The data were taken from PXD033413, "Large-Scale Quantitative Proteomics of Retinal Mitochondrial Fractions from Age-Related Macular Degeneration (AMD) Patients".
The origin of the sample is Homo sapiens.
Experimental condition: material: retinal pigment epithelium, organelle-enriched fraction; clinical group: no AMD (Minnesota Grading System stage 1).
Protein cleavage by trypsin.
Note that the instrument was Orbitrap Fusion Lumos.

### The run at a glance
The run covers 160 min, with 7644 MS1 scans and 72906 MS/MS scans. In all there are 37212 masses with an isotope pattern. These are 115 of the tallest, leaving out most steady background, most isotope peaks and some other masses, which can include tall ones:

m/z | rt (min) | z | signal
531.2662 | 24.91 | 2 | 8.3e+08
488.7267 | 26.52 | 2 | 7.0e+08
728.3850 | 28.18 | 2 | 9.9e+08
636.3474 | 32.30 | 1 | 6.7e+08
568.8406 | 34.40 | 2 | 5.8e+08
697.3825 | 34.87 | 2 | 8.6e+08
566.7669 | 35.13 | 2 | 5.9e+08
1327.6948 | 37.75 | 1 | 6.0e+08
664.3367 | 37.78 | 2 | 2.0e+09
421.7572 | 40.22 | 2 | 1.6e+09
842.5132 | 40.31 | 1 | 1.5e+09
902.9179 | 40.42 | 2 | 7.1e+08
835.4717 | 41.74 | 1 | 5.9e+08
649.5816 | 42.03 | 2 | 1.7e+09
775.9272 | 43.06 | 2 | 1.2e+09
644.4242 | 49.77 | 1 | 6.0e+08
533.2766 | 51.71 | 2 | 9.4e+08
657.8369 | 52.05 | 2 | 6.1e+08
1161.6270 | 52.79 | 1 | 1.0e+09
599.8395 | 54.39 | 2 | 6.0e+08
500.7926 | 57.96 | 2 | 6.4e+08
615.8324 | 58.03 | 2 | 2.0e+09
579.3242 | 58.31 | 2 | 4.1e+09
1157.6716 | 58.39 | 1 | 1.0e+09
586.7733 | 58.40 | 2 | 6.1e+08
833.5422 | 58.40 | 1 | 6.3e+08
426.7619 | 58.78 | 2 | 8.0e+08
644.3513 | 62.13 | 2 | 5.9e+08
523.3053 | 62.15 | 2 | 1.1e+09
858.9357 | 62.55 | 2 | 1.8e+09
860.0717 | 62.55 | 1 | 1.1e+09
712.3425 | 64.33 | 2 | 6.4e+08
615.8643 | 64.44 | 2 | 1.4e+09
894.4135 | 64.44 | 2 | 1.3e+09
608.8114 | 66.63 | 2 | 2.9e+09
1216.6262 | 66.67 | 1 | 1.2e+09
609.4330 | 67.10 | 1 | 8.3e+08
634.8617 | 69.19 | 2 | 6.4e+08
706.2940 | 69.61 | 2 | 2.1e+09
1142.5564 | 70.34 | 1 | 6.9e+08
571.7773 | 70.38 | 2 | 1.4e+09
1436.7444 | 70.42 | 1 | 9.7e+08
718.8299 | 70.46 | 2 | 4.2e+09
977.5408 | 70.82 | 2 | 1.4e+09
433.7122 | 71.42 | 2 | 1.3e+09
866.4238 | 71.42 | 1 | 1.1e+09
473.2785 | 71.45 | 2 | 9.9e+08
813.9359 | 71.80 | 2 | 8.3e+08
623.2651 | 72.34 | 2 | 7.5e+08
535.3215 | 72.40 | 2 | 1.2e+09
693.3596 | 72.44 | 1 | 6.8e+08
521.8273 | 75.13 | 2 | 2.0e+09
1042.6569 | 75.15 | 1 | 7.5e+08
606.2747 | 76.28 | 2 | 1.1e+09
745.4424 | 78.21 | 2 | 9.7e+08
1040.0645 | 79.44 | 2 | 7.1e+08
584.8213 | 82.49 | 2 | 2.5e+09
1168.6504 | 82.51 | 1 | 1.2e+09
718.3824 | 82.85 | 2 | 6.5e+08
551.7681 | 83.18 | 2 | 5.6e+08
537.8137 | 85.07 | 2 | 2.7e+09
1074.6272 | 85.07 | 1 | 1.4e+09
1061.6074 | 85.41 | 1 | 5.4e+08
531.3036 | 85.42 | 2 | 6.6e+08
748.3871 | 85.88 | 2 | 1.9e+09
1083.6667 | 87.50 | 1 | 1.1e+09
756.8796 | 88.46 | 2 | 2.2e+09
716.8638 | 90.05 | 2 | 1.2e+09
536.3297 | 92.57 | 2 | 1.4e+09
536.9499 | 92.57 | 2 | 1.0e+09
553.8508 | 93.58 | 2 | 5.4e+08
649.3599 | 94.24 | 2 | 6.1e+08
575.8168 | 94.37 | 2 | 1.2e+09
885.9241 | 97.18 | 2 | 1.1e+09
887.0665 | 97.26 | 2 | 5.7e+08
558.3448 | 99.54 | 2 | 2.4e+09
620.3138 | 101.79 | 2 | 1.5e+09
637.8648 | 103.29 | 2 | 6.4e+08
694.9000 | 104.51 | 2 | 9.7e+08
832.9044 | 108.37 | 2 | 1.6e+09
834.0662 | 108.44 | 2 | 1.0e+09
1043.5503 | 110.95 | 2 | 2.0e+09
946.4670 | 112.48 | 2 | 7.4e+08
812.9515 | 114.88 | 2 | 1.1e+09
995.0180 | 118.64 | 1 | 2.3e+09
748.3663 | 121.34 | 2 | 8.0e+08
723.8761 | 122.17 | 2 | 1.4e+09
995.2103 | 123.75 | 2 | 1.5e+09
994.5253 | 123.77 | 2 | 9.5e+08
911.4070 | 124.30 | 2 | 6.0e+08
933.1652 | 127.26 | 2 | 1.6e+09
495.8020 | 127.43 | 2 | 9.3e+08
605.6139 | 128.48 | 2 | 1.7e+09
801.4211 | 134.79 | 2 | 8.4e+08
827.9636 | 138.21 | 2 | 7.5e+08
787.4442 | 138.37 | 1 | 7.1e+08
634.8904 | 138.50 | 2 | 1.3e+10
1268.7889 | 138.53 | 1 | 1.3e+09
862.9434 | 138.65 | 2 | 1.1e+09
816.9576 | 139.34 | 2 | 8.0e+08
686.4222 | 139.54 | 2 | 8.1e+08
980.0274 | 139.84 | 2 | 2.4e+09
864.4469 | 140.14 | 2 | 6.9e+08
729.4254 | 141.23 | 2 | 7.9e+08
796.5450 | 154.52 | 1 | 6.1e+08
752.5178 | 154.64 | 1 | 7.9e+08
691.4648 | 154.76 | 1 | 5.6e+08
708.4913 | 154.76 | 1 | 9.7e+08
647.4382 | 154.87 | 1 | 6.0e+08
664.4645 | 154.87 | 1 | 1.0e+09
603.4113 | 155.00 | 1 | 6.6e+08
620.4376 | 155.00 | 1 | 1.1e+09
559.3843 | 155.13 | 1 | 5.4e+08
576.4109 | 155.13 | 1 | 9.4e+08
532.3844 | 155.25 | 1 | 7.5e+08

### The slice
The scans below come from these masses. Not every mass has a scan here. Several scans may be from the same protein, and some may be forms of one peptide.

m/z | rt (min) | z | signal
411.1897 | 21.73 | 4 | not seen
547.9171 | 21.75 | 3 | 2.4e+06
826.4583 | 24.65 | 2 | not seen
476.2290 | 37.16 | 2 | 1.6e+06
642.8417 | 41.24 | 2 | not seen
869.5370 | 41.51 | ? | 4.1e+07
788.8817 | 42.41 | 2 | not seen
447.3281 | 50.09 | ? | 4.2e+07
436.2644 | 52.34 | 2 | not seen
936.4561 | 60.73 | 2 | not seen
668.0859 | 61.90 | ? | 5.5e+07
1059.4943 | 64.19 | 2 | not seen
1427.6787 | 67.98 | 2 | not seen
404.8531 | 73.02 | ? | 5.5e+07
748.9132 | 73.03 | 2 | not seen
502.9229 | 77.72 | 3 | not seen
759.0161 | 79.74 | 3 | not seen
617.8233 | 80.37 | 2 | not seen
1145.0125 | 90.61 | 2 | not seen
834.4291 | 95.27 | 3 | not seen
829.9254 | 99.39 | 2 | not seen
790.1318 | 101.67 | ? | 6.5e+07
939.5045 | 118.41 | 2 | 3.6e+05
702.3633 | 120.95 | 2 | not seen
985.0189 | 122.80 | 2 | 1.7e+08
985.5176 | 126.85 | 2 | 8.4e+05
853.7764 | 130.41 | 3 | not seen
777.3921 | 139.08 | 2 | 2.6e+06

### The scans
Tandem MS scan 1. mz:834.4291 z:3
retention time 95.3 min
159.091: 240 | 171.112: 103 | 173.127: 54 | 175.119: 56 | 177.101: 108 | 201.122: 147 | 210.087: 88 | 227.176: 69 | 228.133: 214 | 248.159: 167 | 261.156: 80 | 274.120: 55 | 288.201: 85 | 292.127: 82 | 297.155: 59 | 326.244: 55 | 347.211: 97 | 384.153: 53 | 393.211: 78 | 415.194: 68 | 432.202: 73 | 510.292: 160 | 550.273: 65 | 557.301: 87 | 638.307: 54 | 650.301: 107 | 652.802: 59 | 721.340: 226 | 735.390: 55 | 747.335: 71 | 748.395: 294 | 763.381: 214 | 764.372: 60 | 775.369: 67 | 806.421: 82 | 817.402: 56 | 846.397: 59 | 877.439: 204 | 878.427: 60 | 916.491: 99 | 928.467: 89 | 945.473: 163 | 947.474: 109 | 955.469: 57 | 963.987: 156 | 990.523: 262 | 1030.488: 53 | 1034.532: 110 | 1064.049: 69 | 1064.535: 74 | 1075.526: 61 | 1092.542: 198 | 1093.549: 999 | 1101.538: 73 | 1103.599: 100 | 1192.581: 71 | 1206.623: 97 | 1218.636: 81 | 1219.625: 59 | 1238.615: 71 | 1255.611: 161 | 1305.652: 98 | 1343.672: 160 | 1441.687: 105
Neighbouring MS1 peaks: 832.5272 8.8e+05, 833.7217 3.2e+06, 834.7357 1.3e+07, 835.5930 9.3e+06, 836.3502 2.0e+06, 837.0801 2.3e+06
Candidate: GLGFSIAGGVGNQHIPGDNSIYVTK (very likely)
Source protein: Disks large homolog 1 (DLG1, Q12959) (or a close relative)
Peaks accounted for: b2 at 171.112, b3 at 228.133, y2 at 248.159, internal GFS-H2O at 274.120, internal GFS at 292.127, internal PGDN at 384.153, y4 at 510.292, b6-H2O at 557.301, b11 at 916.491, y18²⁺ at 928.467, y19-NH3²⁺ at 955.469, y19²⁺ at 963.987, y21²⁺ at 1064.049, y10-H2O at 1075.526, y10 at 1093.549, y11 at 1206.623, y12 at 1343.672
Likely also present: EVWYFGLHYVDNK [z=2] - y2 at 261.156, b3 at 415.194, y6 at 775.369, y8 at 945.473, y9 at 1092.542, y10 at 1255.611, y11 at 1441.687

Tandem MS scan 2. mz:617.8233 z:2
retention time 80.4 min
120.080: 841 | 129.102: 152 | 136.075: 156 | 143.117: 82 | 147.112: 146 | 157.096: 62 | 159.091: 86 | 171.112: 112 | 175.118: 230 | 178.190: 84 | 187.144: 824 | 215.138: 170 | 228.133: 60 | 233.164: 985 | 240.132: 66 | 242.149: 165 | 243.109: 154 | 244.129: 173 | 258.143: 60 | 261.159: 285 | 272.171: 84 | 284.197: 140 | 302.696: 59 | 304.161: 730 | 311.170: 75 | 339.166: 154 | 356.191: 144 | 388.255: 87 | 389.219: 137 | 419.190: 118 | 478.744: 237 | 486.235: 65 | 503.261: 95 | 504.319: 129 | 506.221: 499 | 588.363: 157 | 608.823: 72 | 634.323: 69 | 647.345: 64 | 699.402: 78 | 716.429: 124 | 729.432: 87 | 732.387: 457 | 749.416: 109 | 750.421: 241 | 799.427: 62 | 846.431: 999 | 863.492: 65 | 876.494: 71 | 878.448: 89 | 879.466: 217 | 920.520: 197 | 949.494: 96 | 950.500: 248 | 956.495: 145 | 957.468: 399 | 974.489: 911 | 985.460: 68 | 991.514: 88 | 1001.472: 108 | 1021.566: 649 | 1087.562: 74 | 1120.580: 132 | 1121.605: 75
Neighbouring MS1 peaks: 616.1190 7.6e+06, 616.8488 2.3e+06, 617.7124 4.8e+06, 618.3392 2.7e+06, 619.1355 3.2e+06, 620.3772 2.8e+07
Candidate: FLQNLLSDER (near certain)
Source protein: Sorting nexin-25 (SNX25, Q9H3E2)
Peaks accounted for: immonium F at 120.080, y1 at 175.118, internal NL at 228.133, a2 at 233.164, internal LQ at 242.149, internal QN at 243.109, b2 at 261.159, y2 at 304.161, internal LQN at 356.191, b3 at 389.219, y3 at 419.190, y8-H2O²⁺ at 478.744, b4-NH3 at 486.235, b4 at 503.261, y4 at 506.221, precursor-H2O²⁺ at 608.823, b6 at 729.432, y6 at 732.387, b7-NH3 at 799.427, y7 at 846.431, y8-NH3 at 957.468, y8 at 974.489
Likely also present: LGLAEGTSPFIK [z=2] - y1 at 147.112, b2 at 171.112, b3 at 284.197, y4 at 504.319, y7 at 749.416, y9 at 949.494

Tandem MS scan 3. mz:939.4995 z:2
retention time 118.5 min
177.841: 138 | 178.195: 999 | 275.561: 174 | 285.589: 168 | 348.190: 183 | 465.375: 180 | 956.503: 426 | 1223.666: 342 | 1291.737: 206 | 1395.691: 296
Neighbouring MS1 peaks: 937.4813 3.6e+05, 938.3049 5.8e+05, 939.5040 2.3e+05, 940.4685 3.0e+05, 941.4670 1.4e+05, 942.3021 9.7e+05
Candidate: LGALQGDGPLPAELEELR (toss-up)
Source protein: RUS family member 1 (RUSF1, Q96GQ5), if the peptide is right
Peaks accounted for: y8 at 956.503, y11 at 1223.666, y13 at 1395.691

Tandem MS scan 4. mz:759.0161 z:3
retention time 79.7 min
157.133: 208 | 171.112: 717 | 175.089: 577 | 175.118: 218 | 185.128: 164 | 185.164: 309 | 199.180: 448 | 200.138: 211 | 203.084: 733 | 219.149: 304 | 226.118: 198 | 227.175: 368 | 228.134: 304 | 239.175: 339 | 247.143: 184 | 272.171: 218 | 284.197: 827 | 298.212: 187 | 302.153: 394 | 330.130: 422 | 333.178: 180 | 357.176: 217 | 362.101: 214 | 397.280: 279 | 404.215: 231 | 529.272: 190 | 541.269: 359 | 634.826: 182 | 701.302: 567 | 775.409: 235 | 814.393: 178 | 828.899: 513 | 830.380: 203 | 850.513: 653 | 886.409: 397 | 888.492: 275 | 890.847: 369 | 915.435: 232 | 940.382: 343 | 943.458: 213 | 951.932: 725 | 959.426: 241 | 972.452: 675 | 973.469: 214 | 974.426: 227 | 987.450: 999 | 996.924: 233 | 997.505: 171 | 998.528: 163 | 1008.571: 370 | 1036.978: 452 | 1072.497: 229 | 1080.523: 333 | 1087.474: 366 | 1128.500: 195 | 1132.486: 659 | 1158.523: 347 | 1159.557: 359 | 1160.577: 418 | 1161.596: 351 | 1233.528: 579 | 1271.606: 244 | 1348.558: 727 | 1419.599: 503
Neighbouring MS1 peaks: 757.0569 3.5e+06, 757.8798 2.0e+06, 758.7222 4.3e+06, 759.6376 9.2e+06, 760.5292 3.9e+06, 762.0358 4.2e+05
Candidate: MAVAMDLC[Carbamidomethyl]DRDSPFGSIHPR (near certain)
Source protein: Sialate O-acetylesterase (SIAE, Q9HAT2)
Peaks accounted for: a2 at 175.089, y1 at 175.118, b2 at 203.084, y2 at 272.171, b3 at 302.153, y11²⁺ at 634.826, y14²⁺ at 828.899, y15²⁺ at 886.409, y16²⁺ at 951.932, y17²⁺ at 987.450, y9 at 997.505, y18²⁺ at 1036.978, y19²⁺ at 1072.497

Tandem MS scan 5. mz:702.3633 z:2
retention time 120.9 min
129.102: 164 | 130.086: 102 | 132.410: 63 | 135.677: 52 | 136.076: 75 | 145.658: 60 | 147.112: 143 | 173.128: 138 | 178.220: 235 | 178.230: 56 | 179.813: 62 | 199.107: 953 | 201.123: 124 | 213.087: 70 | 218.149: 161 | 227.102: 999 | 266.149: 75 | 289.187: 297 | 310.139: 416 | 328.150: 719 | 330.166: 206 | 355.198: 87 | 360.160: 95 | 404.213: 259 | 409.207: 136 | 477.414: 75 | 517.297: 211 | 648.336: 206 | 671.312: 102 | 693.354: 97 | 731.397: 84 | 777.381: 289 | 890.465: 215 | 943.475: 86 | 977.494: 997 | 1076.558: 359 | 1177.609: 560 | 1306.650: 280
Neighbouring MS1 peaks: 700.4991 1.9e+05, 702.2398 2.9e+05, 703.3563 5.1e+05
Candidate: PETVSLEMLDAAK (very likely)
Source protein: Protein FAM162A (FAM162A, Q96A26)
Peaks accounted for: y1-H2O at 129.102, y1-NH3 at 130.086, y1 at 147.112, a2 at 199.107, y2-NH3 at 201.123, y2 at 218.149, b2 at 227.102, y3 at 289.187, b3-H2O at 310.139, b3 at 328.150, internal ETV at 330.166, internal MLD at 360.160, y4 at 404.213, b4-H2O at 409.207, y5 at 517.297, y6 at 648.336, precursor-H2O²⁺ at 693.354, y7 at 777.381, y8 at 890.465, y9 at 977.494, y10 at 1076.558, y11 at 1177.609, y12 at 1306.650

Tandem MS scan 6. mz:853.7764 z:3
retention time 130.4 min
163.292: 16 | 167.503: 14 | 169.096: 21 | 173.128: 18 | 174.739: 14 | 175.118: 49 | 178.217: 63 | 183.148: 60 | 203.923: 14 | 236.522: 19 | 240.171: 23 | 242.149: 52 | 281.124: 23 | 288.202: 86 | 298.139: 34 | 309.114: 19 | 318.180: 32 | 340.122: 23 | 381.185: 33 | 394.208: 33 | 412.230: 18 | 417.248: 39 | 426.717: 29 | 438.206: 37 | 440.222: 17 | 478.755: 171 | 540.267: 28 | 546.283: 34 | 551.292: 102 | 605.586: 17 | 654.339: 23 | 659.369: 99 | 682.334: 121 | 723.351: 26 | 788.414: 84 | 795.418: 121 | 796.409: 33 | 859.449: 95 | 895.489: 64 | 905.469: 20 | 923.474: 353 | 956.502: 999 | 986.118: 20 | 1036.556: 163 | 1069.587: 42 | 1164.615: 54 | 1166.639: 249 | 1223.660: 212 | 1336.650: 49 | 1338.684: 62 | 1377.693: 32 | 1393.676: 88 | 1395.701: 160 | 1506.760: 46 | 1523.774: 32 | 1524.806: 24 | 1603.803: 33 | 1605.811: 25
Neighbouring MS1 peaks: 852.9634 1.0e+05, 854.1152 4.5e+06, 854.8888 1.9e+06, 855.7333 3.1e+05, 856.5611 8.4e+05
Candidate: AATHGLMLGALQGDGPLPAELEELR (near certain)
Source protein: RUS family member 1 (RUSF1, Q96GQ5)
Peaks accounted for: internal PA at 169.096, y1 at 175.118, internal LQ at 242.149, y2 at 288.202, internal PAE at 298.139, b4 at 381.185, y3 at 417.248, b9²⁺ at 426.717, b5 at 438.206, y8²⁺ at 478.755, internal PAELE at 540.267, y4 at 546.283, b6 at 551.292, a7 at 654.339, y5 at 659.369, b7 at 682.334, y6 at 788.414, b8 at 795.418, y7 at 859.449, b10-H2O at 905.469, b10 at 923.474, y8 at 956.502, b11 at 1036.556, y9 at 1069.587, b12 at 1164.615, y10 at 1166.639, y11 at 1223.660, b14 at 1336.650, y12 at 1338.684, y13-H2O at 1377.693, b15 at 1393.676, y13 at 1395.701, y14 at 1523.774

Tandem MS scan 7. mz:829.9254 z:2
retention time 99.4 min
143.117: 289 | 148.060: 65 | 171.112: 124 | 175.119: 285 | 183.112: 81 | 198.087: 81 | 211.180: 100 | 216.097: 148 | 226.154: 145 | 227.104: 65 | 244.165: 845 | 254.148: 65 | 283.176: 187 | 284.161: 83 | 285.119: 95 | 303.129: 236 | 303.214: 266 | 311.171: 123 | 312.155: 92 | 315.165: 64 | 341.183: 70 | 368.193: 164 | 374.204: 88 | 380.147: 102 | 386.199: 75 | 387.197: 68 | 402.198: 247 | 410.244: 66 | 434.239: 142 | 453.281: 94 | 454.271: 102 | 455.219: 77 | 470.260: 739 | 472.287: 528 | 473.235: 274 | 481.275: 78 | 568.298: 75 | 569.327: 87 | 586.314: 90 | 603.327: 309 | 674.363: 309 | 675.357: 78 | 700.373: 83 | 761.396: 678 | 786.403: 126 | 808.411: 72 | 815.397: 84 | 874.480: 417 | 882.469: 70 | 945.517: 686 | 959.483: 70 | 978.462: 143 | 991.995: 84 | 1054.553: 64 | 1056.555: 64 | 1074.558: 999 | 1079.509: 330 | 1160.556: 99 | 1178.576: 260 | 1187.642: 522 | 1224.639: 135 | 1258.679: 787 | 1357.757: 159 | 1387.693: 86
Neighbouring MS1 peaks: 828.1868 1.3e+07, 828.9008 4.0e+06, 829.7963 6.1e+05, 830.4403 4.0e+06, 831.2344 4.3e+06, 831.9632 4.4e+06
Candidate: GINT[Dehydrated]LVTYDMVPEPK (likely)
Source protein: Cytochrome c oxidase subunit 5A, mitochondrial (COX5A, P20674), if the peptide is right
Peaks accounted for: a2 at 143.117, b2 at 171.112, y2-H2O at 226.154, y2 at 244.165, internal INT[Dehydrated] at 311.171, b4 at 368.193, internal TYD at 380.147, a5 at 453.281, y4 at 470.260, b5 at 481.275, y5 at 569.327, y6 at 700.373, y7 at 815.397, b9 at 959.483, y8 at 978.462, y9 at 1079.509, y10-H2O at 1160.556, y10 at 1178.576

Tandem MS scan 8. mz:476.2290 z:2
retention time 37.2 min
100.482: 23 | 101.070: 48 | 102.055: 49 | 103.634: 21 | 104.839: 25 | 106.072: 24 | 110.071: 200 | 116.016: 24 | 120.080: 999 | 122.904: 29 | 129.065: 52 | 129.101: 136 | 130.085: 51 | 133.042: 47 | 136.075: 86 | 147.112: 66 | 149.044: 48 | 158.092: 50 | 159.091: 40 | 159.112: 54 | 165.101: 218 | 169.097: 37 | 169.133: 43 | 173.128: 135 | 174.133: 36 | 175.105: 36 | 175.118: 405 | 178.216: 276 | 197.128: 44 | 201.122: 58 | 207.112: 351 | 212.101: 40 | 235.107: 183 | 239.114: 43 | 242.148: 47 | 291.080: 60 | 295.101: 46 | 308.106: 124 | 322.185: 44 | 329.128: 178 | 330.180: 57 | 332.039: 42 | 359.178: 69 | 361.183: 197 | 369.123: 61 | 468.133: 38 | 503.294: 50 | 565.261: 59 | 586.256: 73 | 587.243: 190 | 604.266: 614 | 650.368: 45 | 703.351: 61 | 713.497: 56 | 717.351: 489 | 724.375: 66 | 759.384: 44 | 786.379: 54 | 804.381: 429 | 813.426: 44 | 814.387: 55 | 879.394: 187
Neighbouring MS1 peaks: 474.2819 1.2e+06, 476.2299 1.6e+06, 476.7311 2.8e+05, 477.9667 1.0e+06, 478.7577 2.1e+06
Candidate: FSIQDADR (near certain)
Source protein: Phospholipid scramblase 3 (PLSCR3, Q9NRY6)
Peaks accounted for: immonium Q at 101.070, immonium F at 120.080, y1-NH3 at 158.092, internal SI-CO at 173.128, internal SI-CO isotope at 174.133, y1 at 175.118, internal SI at 201.122, a2 at 207.112, b2 at 235.107, internal IQ at 242.148, b3-H2O at 330.180, y6²⁺ at 359.178, y3 at 361.183, y5-H2O at 586.256, y5-NH3 at 587.243, y5 at 604.266, y6 at 717.351, y7-H2O at 786.379, y7 at 804.381

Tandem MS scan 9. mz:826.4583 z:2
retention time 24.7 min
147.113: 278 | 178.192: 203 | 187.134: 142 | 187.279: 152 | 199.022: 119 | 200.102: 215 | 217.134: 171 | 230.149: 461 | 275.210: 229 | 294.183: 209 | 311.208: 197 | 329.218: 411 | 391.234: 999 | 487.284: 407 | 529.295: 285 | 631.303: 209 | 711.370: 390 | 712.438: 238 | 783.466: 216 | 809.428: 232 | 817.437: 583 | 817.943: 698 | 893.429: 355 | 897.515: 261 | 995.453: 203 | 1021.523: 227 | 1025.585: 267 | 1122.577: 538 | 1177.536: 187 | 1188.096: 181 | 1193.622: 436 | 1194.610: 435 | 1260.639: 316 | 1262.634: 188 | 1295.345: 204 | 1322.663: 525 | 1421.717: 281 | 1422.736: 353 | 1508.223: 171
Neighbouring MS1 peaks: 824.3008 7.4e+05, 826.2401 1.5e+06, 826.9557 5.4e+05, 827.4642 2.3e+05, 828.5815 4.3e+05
Candidate: QALNSIQNAPKPDKK (near certain)
Source protein: Sorting nexin-25 (SNX25, Q9H3E2)
Peaks accounted for: y1 at 147.113, b2 at 200.102, y2 at 275.210, y4 at 487.284, y6 at 712.438, y7 at 783.466, precursor-NH3²⁺ at 817.943, y8 at 897.515, y9 at 1025.585
Likely also present: TKVEATKNETSAPFK [z=2] - b2 at 230.149, y2 at 294.183, b3 at 329.218, y3 at 391.234, b5 at 529.295, y8 at 893.429, y10 at 1122.577, y11 at 1193.622, b12 at 1260.639, y12 at 1322.663, y13 at 1421.717

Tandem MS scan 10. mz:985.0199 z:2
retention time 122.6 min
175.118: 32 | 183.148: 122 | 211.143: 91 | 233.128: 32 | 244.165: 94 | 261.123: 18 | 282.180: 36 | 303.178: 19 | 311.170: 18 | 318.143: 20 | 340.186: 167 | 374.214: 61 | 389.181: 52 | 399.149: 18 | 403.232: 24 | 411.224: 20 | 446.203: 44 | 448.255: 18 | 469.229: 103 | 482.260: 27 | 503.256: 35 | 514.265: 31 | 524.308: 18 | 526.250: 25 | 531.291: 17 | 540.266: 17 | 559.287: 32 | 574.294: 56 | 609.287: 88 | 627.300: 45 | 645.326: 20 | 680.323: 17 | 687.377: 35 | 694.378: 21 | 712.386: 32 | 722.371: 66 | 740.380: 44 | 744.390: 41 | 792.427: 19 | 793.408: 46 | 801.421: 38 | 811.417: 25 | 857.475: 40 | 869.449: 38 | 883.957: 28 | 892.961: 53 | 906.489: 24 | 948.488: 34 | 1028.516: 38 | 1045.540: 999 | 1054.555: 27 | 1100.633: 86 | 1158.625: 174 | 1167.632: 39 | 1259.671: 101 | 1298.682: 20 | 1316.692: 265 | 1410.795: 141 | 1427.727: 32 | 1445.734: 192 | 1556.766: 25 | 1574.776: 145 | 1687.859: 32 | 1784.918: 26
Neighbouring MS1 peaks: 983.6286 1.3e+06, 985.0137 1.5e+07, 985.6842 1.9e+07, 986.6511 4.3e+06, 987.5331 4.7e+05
Candidate: IAPLEEGTLPFNLAEAQR (near certain)
Source protein: Electrogenic aspartate/glutamate antiporter SLC25A13, mitochondrial (SLC25A13, Q9UJS0)
Peaks accounted for: y1 at 175.118, internal PL-CO at 183.148, internal PL at 211.143, b3 at 282.180, y2 at 303.178, internal PLE at 340.186, y3 at 374.214, internal APLE at 411.224, internal PLEE at 469.229, y4 at 503.256, y9-H2O²⁺ at 514.265, b5 at 524.308, internal PLEEG at 526.250, y5 at 574.294, internal PLEEGT at 627.300, y6 at 687.377, b8-H2O at 793.408, y7 at 801.421, b8 at 811.417, y16-H2O²⁺ at 883.957, y16²⁺ at 892.961, b9-H2O at 906.489, y8 at 948.488, y9-NH3 at 1028.516, y9 at 1045.540, y10 at 1158.625, y11 at 1259.671, y12-H2O at 1298.682, y12 at 1316.692, y13-H2O at 1427.727, y13 at 1445.734, y14-H2O at 1556.766, y14 at 1574.776, y15 at 1687.859, y16 at 1784.918

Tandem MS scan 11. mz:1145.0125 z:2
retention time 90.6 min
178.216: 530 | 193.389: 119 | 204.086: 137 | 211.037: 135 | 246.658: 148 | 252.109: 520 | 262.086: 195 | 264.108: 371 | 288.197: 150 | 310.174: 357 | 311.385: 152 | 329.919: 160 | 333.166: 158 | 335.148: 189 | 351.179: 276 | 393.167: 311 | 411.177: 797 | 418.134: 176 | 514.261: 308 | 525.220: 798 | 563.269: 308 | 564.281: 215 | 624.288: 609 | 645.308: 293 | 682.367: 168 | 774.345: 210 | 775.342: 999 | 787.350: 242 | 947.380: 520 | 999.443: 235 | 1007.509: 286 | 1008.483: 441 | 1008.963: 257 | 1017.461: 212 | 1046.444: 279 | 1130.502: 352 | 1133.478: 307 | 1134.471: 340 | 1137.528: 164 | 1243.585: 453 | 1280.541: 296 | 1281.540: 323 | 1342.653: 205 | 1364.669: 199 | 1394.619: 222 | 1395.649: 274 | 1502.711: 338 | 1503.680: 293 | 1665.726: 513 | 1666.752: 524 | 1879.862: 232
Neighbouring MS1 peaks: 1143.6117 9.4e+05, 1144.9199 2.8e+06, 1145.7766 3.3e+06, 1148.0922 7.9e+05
Candidate: SWHNVYC[Carbamidomethyl]VINNQEMGFYK (near certain)
Source protein: Spectrin beta chain, non-erythrocytic 1 (SPTBN1, Q01082)
Peaks accounted for: y2 at 310.174, internal HNV at 351.179, b3-H2O at 393.167, b3 at 411.177, y4 at 514.261, b4 at 525.220, b5 at 624.288, y5 at 645.308, y6 at 774.345, b6 at 787.350, b7 at 947.380, y8-NH3 at 999.443, b8 at 1046.444, y9 at 1130.502, y10 at 1243.585, y11 at 1342.653, y13 at 1665.726

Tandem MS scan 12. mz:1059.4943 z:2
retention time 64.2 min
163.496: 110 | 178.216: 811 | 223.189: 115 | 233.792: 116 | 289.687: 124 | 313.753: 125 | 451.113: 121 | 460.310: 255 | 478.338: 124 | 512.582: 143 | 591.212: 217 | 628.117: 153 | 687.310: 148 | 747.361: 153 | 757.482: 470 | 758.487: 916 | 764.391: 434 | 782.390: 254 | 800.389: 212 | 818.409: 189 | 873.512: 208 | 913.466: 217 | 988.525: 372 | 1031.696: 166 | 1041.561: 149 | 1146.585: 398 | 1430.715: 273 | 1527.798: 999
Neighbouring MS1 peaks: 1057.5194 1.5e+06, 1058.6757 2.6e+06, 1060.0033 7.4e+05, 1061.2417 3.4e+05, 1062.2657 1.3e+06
Candidate: SEENMPGGGLSAGLASANSNVR (very likely)
Source protein: Ral GTPase-activating protein subunit alpha-1 (RALGAPA1, Q6GYQ0)
Peaks accounted for: b5 at 591.212, y7 at 747.361, y17²⁺ at 764.391, y8-H2O at 800.389, y8 at 818.409, y10 at 988.525, y11-H2O at 1041.561, y12 at 1146.585, y16 at 1430.715, y17 at 1527.798

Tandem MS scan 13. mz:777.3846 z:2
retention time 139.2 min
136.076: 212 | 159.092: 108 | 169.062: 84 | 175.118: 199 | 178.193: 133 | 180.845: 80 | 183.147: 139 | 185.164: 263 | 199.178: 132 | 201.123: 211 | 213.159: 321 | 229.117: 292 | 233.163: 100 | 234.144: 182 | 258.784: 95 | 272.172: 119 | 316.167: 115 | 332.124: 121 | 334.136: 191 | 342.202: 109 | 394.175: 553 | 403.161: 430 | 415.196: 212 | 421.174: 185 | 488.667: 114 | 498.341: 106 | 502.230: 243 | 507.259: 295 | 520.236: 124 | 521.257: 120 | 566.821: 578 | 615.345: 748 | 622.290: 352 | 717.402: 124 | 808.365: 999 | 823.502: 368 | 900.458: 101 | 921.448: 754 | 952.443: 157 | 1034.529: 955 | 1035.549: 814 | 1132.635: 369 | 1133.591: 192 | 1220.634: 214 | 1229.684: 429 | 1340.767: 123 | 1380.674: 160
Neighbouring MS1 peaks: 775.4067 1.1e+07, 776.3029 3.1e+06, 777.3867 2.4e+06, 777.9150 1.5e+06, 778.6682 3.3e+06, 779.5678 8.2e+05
Candidate: ADFSVLIWDIC[Carbamidomethyl]SK (near certain)
Source protein: GATOR2 complex protein MIOS (MIOS, Q9NXC5)
Peaks accounted for: immonium W at 159.092, b2-H2O at 169.062, internal VL-CO at 185.164, internal DI-CO at 201.123, internal VL at 213.159, internal DI at 229.117, y2 at 234.144, b3 at 334.136, y3 at 394.175, b4-H2O at 403.161, internal IWD at 415.196, b4 at 421.174, b5-H2O at 502.230, y4 at 507.259, b5 at 520.236, y5 at 622.290, y6 at 808.365, y7 at 921.448, y8 at 1034.529, y9 at 1133.591, y10 at 1220.634

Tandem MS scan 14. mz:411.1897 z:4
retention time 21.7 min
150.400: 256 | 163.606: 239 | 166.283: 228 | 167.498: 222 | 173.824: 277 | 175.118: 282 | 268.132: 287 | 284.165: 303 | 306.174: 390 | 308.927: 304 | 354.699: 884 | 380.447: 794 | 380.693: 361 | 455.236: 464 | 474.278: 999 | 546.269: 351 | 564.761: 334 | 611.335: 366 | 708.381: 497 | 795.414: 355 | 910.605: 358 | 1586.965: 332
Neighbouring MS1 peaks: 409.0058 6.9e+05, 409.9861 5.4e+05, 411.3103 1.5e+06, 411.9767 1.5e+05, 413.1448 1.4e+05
Candidate: DGISC[Carbamidomethyl]EASNPHGNKR (very likely)
Source protein: Basal cell adhesion molecule (BCAM, P50895)
Peaks accounted for: y1 at 175.118, b3-H2O at 268.132, y5²⁺ at 306.174, y6²⁺ at 354.699, y8²⁺ at 455.236, y4 at 474.278, y10-H2O²⁺ at 546.269, y5 at 611.335, y6 at 708.381

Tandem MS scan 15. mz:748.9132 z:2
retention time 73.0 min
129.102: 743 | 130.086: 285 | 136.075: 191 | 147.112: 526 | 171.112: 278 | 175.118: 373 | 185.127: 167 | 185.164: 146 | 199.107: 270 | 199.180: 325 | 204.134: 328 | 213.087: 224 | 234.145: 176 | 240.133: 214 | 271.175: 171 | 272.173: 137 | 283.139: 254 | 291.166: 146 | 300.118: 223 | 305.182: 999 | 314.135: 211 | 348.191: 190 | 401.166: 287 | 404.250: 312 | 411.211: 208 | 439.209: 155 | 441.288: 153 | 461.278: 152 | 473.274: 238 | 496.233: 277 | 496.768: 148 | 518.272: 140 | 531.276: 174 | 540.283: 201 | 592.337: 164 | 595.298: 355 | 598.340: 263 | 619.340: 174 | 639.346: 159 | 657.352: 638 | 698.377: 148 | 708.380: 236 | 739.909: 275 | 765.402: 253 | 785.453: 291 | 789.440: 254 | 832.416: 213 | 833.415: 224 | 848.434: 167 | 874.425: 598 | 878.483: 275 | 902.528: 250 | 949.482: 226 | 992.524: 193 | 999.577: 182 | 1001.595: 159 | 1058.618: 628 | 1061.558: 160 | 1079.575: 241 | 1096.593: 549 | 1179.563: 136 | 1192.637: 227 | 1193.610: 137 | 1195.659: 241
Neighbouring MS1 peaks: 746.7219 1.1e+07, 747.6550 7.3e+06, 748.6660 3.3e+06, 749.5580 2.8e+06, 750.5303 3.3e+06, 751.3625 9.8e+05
Candidate: PGFHGVLGINSITGK (near certain)
Source protein: Anoctamin-10 (ANO10, Q9NW15)
Peaks accounted for: y1-H2O at 129.102, y1-NH3 at 130.086, y1 at 147.112, internal LG at 171.112, y2 at 204.134, y3 at 305.182, a4 at 411.211, b4 at 439.209, b5 at 496.233, b10²⁺ at 496.768, b11-H2O²⁺ at 531.276, b11²⁺ at 540.283, b6 at 595.298, y12²⁺ at 598.340, y6 at 619.340, b7 at 708.380, precursor-H2O²⁺ at 739.909, b8 at 765.402, y8 at 789.440, b9 at 878.483, y9 at 902.528, b10 at 992.524, y10 at 1001.595, y11 at 1058.618, b11-H2O at 1061.558, b12 at 1192.637

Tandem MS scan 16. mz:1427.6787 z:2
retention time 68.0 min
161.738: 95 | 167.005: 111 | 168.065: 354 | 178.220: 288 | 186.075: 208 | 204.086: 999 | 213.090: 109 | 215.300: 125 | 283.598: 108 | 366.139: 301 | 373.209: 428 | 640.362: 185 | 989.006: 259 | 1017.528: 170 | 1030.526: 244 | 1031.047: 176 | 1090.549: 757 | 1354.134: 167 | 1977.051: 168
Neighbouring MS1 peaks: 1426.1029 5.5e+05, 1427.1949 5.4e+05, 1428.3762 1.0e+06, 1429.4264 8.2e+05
Candidate: no confident match

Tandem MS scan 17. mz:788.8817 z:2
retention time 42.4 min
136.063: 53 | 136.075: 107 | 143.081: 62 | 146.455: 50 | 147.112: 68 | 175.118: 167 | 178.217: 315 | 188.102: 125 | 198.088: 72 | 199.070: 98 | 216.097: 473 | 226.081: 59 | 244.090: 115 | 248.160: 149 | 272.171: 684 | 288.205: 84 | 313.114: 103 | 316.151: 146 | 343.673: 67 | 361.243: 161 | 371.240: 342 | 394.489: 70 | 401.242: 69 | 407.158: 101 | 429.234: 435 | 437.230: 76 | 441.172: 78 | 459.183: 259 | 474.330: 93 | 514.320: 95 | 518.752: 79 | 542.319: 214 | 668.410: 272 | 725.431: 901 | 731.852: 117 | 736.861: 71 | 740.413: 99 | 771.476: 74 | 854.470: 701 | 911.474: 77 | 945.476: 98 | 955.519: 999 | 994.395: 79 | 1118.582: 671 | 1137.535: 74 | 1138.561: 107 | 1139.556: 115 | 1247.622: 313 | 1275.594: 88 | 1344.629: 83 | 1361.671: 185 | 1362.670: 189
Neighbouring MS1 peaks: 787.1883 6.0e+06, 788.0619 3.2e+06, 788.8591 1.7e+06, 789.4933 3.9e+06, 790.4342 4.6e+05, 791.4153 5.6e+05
Candidate: NTNEYTEGPTVVPR (very likely)
Peaks accounted for: immonium Y at 136.075, y1 at 175.118, a2 at 188.102, b2-H2O at 198.088, b2-NH3 at 199.070, b2 at 216.097, internal NE-H2O at 226.081, internal NE at 244.090, y2 at 272.171, b3-NH3 at 313.114, y3 at 371.240, internal NEY at 407.158, b4-H2O at 441.172, b4 at 459.183, y6 at 668.410, y7 at 725.431, y8 at 854.470, y9 at 955.519, y10 at 1118.582, y11 at 1247.622, y12-NH3 at 1344.629, y12 at 1361.671, y12 isotope at 1362.670

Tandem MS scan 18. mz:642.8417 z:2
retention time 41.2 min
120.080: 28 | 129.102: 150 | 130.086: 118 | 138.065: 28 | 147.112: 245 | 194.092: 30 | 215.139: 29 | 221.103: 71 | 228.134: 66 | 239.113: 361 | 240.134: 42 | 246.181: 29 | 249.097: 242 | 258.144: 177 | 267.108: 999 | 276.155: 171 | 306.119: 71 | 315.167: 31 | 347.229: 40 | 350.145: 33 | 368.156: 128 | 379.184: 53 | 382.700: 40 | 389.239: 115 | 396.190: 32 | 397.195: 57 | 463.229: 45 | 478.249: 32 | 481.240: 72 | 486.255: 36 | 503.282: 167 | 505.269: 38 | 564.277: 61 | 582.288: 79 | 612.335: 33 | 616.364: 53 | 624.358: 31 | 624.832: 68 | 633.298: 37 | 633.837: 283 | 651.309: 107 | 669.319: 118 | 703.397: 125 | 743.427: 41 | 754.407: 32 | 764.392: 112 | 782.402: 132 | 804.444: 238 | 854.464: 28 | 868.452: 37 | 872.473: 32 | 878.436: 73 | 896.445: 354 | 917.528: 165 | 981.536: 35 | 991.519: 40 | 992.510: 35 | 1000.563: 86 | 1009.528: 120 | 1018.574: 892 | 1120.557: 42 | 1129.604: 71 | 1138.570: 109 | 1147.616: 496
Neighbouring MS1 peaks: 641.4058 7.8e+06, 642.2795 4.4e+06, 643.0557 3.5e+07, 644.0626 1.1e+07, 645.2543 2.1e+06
Candidate: HETLTSLNLEK (near certain)
Source protein: Protein FAM162A (FAM162A, Q96A26)
Peaks accounted for: y1-H2O at 129.102, y1-NH3 at 130.086, y1 at 147.112, internal TL at 215.139, internal LN at 228.134, a2 at 239.113, b2-H2O at 249.097, y2-H2O at 258.144, b2 at 267.108, y2 at 276.155, internal SLN at 315.167, b3-H2O at 350.145, b3 at 368.156, b7-H2O²⁺ at 382.700, y3 at 389.239, b4-H2O at 463.229, b4 at 481.240, y4-NH3 at 486.255, y4 at 503.282, b9²⁺ at 505.269, b5-H2O at 564.277, b5 at 582.288, y5 at 616.364, precursor-H2O²⁺ at 633.837, b6-H2O at 651.309, b6 at 669.319, y6 at 703.397, a7 at 754.407, b7-H2O at 764.392, b7 at 782.402, y7 at 804.444, a8 at 868.452, b8-H2O at 878.436, b8 at 896.445, y8 at 917.528, a9 at 981.536, b9-H2O at 991.519, b9-NH3 at 992.510, y9-H2O at 1000.563, b9 at 1009.528, y9 at 1018.574, b10-H2O at 1120.557, y10-H2O at 1129.604, b10 at 1138.570, y10 at 1147.616

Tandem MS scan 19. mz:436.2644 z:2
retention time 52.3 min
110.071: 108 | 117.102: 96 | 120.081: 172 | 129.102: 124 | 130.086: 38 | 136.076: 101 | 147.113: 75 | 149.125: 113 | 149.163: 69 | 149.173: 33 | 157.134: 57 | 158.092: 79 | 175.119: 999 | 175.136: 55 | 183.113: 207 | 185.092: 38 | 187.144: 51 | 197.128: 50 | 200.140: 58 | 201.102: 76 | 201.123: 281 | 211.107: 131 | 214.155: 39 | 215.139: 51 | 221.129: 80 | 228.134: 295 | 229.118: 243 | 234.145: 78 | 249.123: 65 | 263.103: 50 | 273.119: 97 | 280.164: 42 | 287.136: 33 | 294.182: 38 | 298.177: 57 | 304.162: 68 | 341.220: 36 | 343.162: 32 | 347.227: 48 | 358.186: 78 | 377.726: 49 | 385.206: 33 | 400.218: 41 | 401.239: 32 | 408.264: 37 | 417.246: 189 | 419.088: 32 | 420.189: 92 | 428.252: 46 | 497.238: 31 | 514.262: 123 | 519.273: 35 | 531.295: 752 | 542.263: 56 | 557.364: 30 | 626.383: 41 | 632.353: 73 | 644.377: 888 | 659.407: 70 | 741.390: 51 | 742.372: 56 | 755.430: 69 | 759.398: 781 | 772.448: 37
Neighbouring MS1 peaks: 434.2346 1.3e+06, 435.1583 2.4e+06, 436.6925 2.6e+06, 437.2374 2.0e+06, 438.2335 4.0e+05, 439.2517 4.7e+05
Candidate: VQLPSLSK (very likely)
Source protein: Sorting nexin-25 (SNX25, Q9H3E2)
Peaks accounted for: y1-H2O at 129.102, y1-NH3 at 130.086, y1 at 147.113, a2 at 200.140, b2-NH3 at 211.107, b2 at 228.134, y2 at 234.145, b3 at 341.220, y3 at 347.227, y7-H2O²⁺ at 377.726, y6-H2O at 626.383, y7-NH3 at 755.430, y7 at 772.448

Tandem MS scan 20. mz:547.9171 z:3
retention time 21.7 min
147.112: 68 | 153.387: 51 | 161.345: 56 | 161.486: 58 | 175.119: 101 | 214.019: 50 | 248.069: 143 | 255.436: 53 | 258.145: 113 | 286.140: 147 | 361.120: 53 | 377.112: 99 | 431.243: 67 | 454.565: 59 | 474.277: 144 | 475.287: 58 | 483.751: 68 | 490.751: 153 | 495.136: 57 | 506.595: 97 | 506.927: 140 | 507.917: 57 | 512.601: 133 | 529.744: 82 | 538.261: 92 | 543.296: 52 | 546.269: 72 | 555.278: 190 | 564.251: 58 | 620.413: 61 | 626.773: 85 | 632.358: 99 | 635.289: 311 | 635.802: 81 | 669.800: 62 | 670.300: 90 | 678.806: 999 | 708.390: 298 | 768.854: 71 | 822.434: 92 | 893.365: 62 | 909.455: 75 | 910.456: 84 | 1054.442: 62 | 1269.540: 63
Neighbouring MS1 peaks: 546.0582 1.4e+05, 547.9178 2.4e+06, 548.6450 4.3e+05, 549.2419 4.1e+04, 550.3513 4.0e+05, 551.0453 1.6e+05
The same neutral mass as scan 14, in a different charge state and at about the same time. The peaks in common include that scan's y1, y4 and y6.
Candidate: DGISC[Carbamidomethyl]EASNPHGNKR (near certain)
Source protein: Basal cell adhesion molecule (BCAM, P50895)
Peaks accounted for: y1 at 175.119, internal SC[Carbamidomethyl] at 248.069, a3 at 258.145, b3 at 286.140, internal C[Carbamidomethyl]EA at 361.120, internal SC[Carbamidomethyl]E at 377.112, y4 at 474.277, y9²⁺ at 490.751, y10-H2O²⁺ at 546.269, y10²⁺ at 555.278, y11-NH3²⁺ at 626.773, y11²⁺ at 635.289, y12-H2O²⁺ at 669.800, y12-NH3²⁺ at 670.300, y12²⁺ at 678.806, y6 at 708.390, y7 at 822.434, y8 at 909.455, y8 isotope at 910.456

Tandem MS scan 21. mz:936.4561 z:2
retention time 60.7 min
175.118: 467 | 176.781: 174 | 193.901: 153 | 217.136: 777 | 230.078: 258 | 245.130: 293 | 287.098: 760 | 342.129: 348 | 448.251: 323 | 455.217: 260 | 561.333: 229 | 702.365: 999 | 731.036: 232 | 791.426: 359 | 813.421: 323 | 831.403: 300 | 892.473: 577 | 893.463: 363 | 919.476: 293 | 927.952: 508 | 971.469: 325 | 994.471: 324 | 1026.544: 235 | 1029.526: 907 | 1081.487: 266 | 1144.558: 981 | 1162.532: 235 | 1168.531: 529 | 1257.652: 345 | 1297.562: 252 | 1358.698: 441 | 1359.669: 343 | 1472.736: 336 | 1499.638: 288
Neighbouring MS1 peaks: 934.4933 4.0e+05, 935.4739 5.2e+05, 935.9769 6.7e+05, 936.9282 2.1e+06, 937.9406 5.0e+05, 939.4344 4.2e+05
Candidate: DNGLNTLDHTTEISVSR (near certain)
Source protein: Dystrobrevin beta (DTNB, O60941)
Peaks accounted for: y1 at 175.118, b2 at 230.078, b3 at 287.098, y4 at 448.251, y5 at 561.333, y7 at 791.426, y15-NH3²⁺ at 813.421, y8 at 892.473, precursor-NH3²⁺ at 927.952, y9 at 1029.526, b10 at 1081.487, y10 at 1144.558, y11 at 1257.652, y12 at 1358.698, y13 at 1472.736
Likely also present: MLEDSESSYEPDELTK [z=2] - b2 at 245.130, y6 at 702.365, y8 at 994.471, y10 at 1168.531, y13 at 1499.638

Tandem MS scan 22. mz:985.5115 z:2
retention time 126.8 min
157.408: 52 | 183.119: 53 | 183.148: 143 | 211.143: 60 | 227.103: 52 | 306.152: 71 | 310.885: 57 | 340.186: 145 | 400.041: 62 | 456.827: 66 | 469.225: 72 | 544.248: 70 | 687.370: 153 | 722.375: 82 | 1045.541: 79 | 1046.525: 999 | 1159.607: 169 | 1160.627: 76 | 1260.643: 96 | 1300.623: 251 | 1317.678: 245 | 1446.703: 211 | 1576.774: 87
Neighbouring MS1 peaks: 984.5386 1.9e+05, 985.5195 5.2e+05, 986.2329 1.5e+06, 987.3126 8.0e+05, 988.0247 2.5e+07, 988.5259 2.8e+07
Relative to scan 10, the neutral mass is about 0.98 Da heavier. Shared peaks include scan 10's y6. Shifted by that mass: that scan's y9 to 1046.525, y10 to 1159.607, y11 to 1260.643, y12 to 1317.678, y13 to 1446.703.
Candidate: IAPLEEGTLPFN[Deamidated]LAEAQR (very likely)
Source protein: Electrogenic aspartate/glutamate antiporter SLC25A13, mitochondrial (SLC25A13, Q9UJS0)
Peaks accounted for: internal PL-CO at 183.148, internal PL at 211.143, internal PLE at 340.186, internal PLEE at 469.225, y6 at 687.370, y9 at 1046.525, y10 at 1159.607, y11 at 1260.643, y12-NH3 at 1300.623, y12 at 1317.678, y13 at 1446.703

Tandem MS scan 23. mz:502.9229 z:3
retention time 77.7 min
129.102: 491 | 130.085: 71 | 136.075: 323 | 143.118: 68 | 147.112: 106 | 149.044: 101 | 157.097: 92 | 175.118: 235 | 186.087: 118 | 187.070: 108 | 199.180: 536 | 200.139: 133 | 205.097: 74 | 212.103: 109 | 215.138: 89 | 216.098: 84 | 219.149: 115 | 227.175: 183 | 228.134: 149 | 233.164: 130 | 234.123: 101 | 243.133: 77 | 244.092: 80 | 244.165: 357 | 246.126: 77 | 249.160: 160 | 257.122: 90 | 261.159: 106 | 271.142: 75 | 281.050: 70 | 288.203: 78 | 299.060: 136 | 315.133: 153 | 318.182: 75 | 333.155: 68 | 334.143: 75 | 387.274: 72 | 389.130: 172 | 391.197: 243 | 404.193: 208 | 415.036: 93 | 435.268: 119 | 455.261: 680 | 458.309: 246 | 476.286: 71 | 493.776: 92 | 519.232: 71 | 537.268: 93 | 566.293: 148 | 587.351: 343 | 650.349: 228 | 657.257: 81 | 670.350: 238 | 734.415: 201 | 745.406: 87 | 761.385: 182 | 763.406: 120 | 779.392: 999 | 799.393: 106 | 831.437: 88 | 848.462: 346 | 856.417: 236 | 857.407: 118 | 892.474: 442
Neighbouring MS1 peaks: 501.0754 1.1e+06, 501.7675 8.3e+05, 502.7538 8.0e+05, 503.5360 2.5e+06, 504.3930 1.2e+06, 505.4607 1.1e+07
Candidate: YLNIFGESQPNPK (near certain)
Source protein: Electrogenic aspartate/glutamate antiporter SLC25A13, mitochondrial (SLC25A13, Q9UJS0)
Peaks accounted for: y1-H2O at 129.102, y1-NH3 at 130.085, immonium Y at 136.075, y1 at 147.112, y4²⁺ at 228.134, y2 at 244.165, a2 at 249.160, internal IFG at 318.182, b3 at 391.197, y4 at 455.261, y5-NH3 at 566.293, y6 at 670.350, y7 at 799.393, y8 at 856.417

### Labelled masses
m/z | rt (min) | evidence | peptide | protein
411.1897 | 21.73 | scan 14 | DGISC[Carbamidomethyl]EASNPHGNKR | BCAM
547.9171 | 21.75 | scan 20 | DGISC[Carbamidomethyl]EASNPHGNKR | BCAM
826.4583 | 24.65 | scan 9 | QALNSIQNAPKPDKK | SNX25
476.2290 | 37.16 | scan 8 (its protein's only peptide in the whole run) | FSIQDADR | PLSCR3 (rests on one peptide)
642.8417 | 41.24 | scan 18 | HETLTSLNLEK | FAM162A
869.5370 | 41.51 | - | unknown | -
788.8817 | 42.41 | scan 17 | NTNEYTEGPTVVPR | -
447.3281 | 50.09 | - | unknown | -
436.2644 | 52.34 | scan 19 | VQLPSLSK | SNX25
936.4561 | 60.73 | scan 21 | DNGLNTLDHTTEISVSR | DTNB
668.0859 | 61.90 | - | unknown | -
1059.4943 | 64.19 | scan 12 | SEENMPGGGLSAGLASANSNVR | RALGAPA1
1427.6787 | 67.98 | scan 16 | unknown | -
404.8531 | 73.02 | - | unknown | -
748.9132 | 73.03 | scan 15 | PGFHGVLGINSITGK | ANO10
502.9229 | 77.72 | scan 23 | YLNIFGESQPNPK | SLC25A13
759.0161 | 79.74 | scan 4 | MAVAMDLC[Carbamidomethyl]DRDSPFGSIHPR | SIAE
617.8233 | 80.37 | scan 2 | FLQNLLSDER | SNX25
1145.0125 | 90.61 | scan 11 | SWHNVYC[Carbamidomethyl]VINNQEMGFYK | SPTBN1
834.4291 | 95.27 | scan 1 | GLGFSIAGGVGNQHIPGDNSIYVTK | DLG1 (or a close relative)
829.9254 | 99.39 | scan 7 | GINT[Dehydrated]LVTYDMVPEPK (uncertain) | COX5A, if the peptide is right
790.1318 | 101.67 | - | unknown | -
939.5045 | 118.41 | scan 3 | LGALQGDGPLPAELEELR (uncertain) | RUSF1, if the peptide is right
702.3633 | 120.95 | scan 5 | PETVSLEMLDAAK | FAM162A
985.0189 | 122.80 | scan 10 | IAPLEEGTLPFNLAEAQR | SLC25A13
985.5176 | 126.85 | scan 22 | IAPLEEGTLPFN[Deamidated]LAEAQR | SLC25A13
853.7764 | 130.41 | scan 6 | AATHGLMLGALQGDGPLPAELEELR | RUSF1
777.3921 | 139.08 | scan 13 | ADFSVLIWDIC[Carbamidomethyl]SK | MIOS

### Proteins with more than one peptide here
- Scans 2, 9 and 19: 3 peptides of Sorting nexin-25 (SNX25, Q9H3E2). These scans cover residues 460-474, 573-580 and 601-610 of its 840 residues.
- Scans 5 and 18: 2 peptides of Protein FAM162A (FAM162A, Q96A26). These scans cover residues 84-96 and 129-139 of its 154 residues.
- Scans 10, 22 and 23: 2 peptides of Electrogenic aspartate/glutamate antiporter SLC25A13, mitochondrial (SLC25A13, Q9UJS0). These scans cover residues 44-56 and 293-310 of its 675 residues.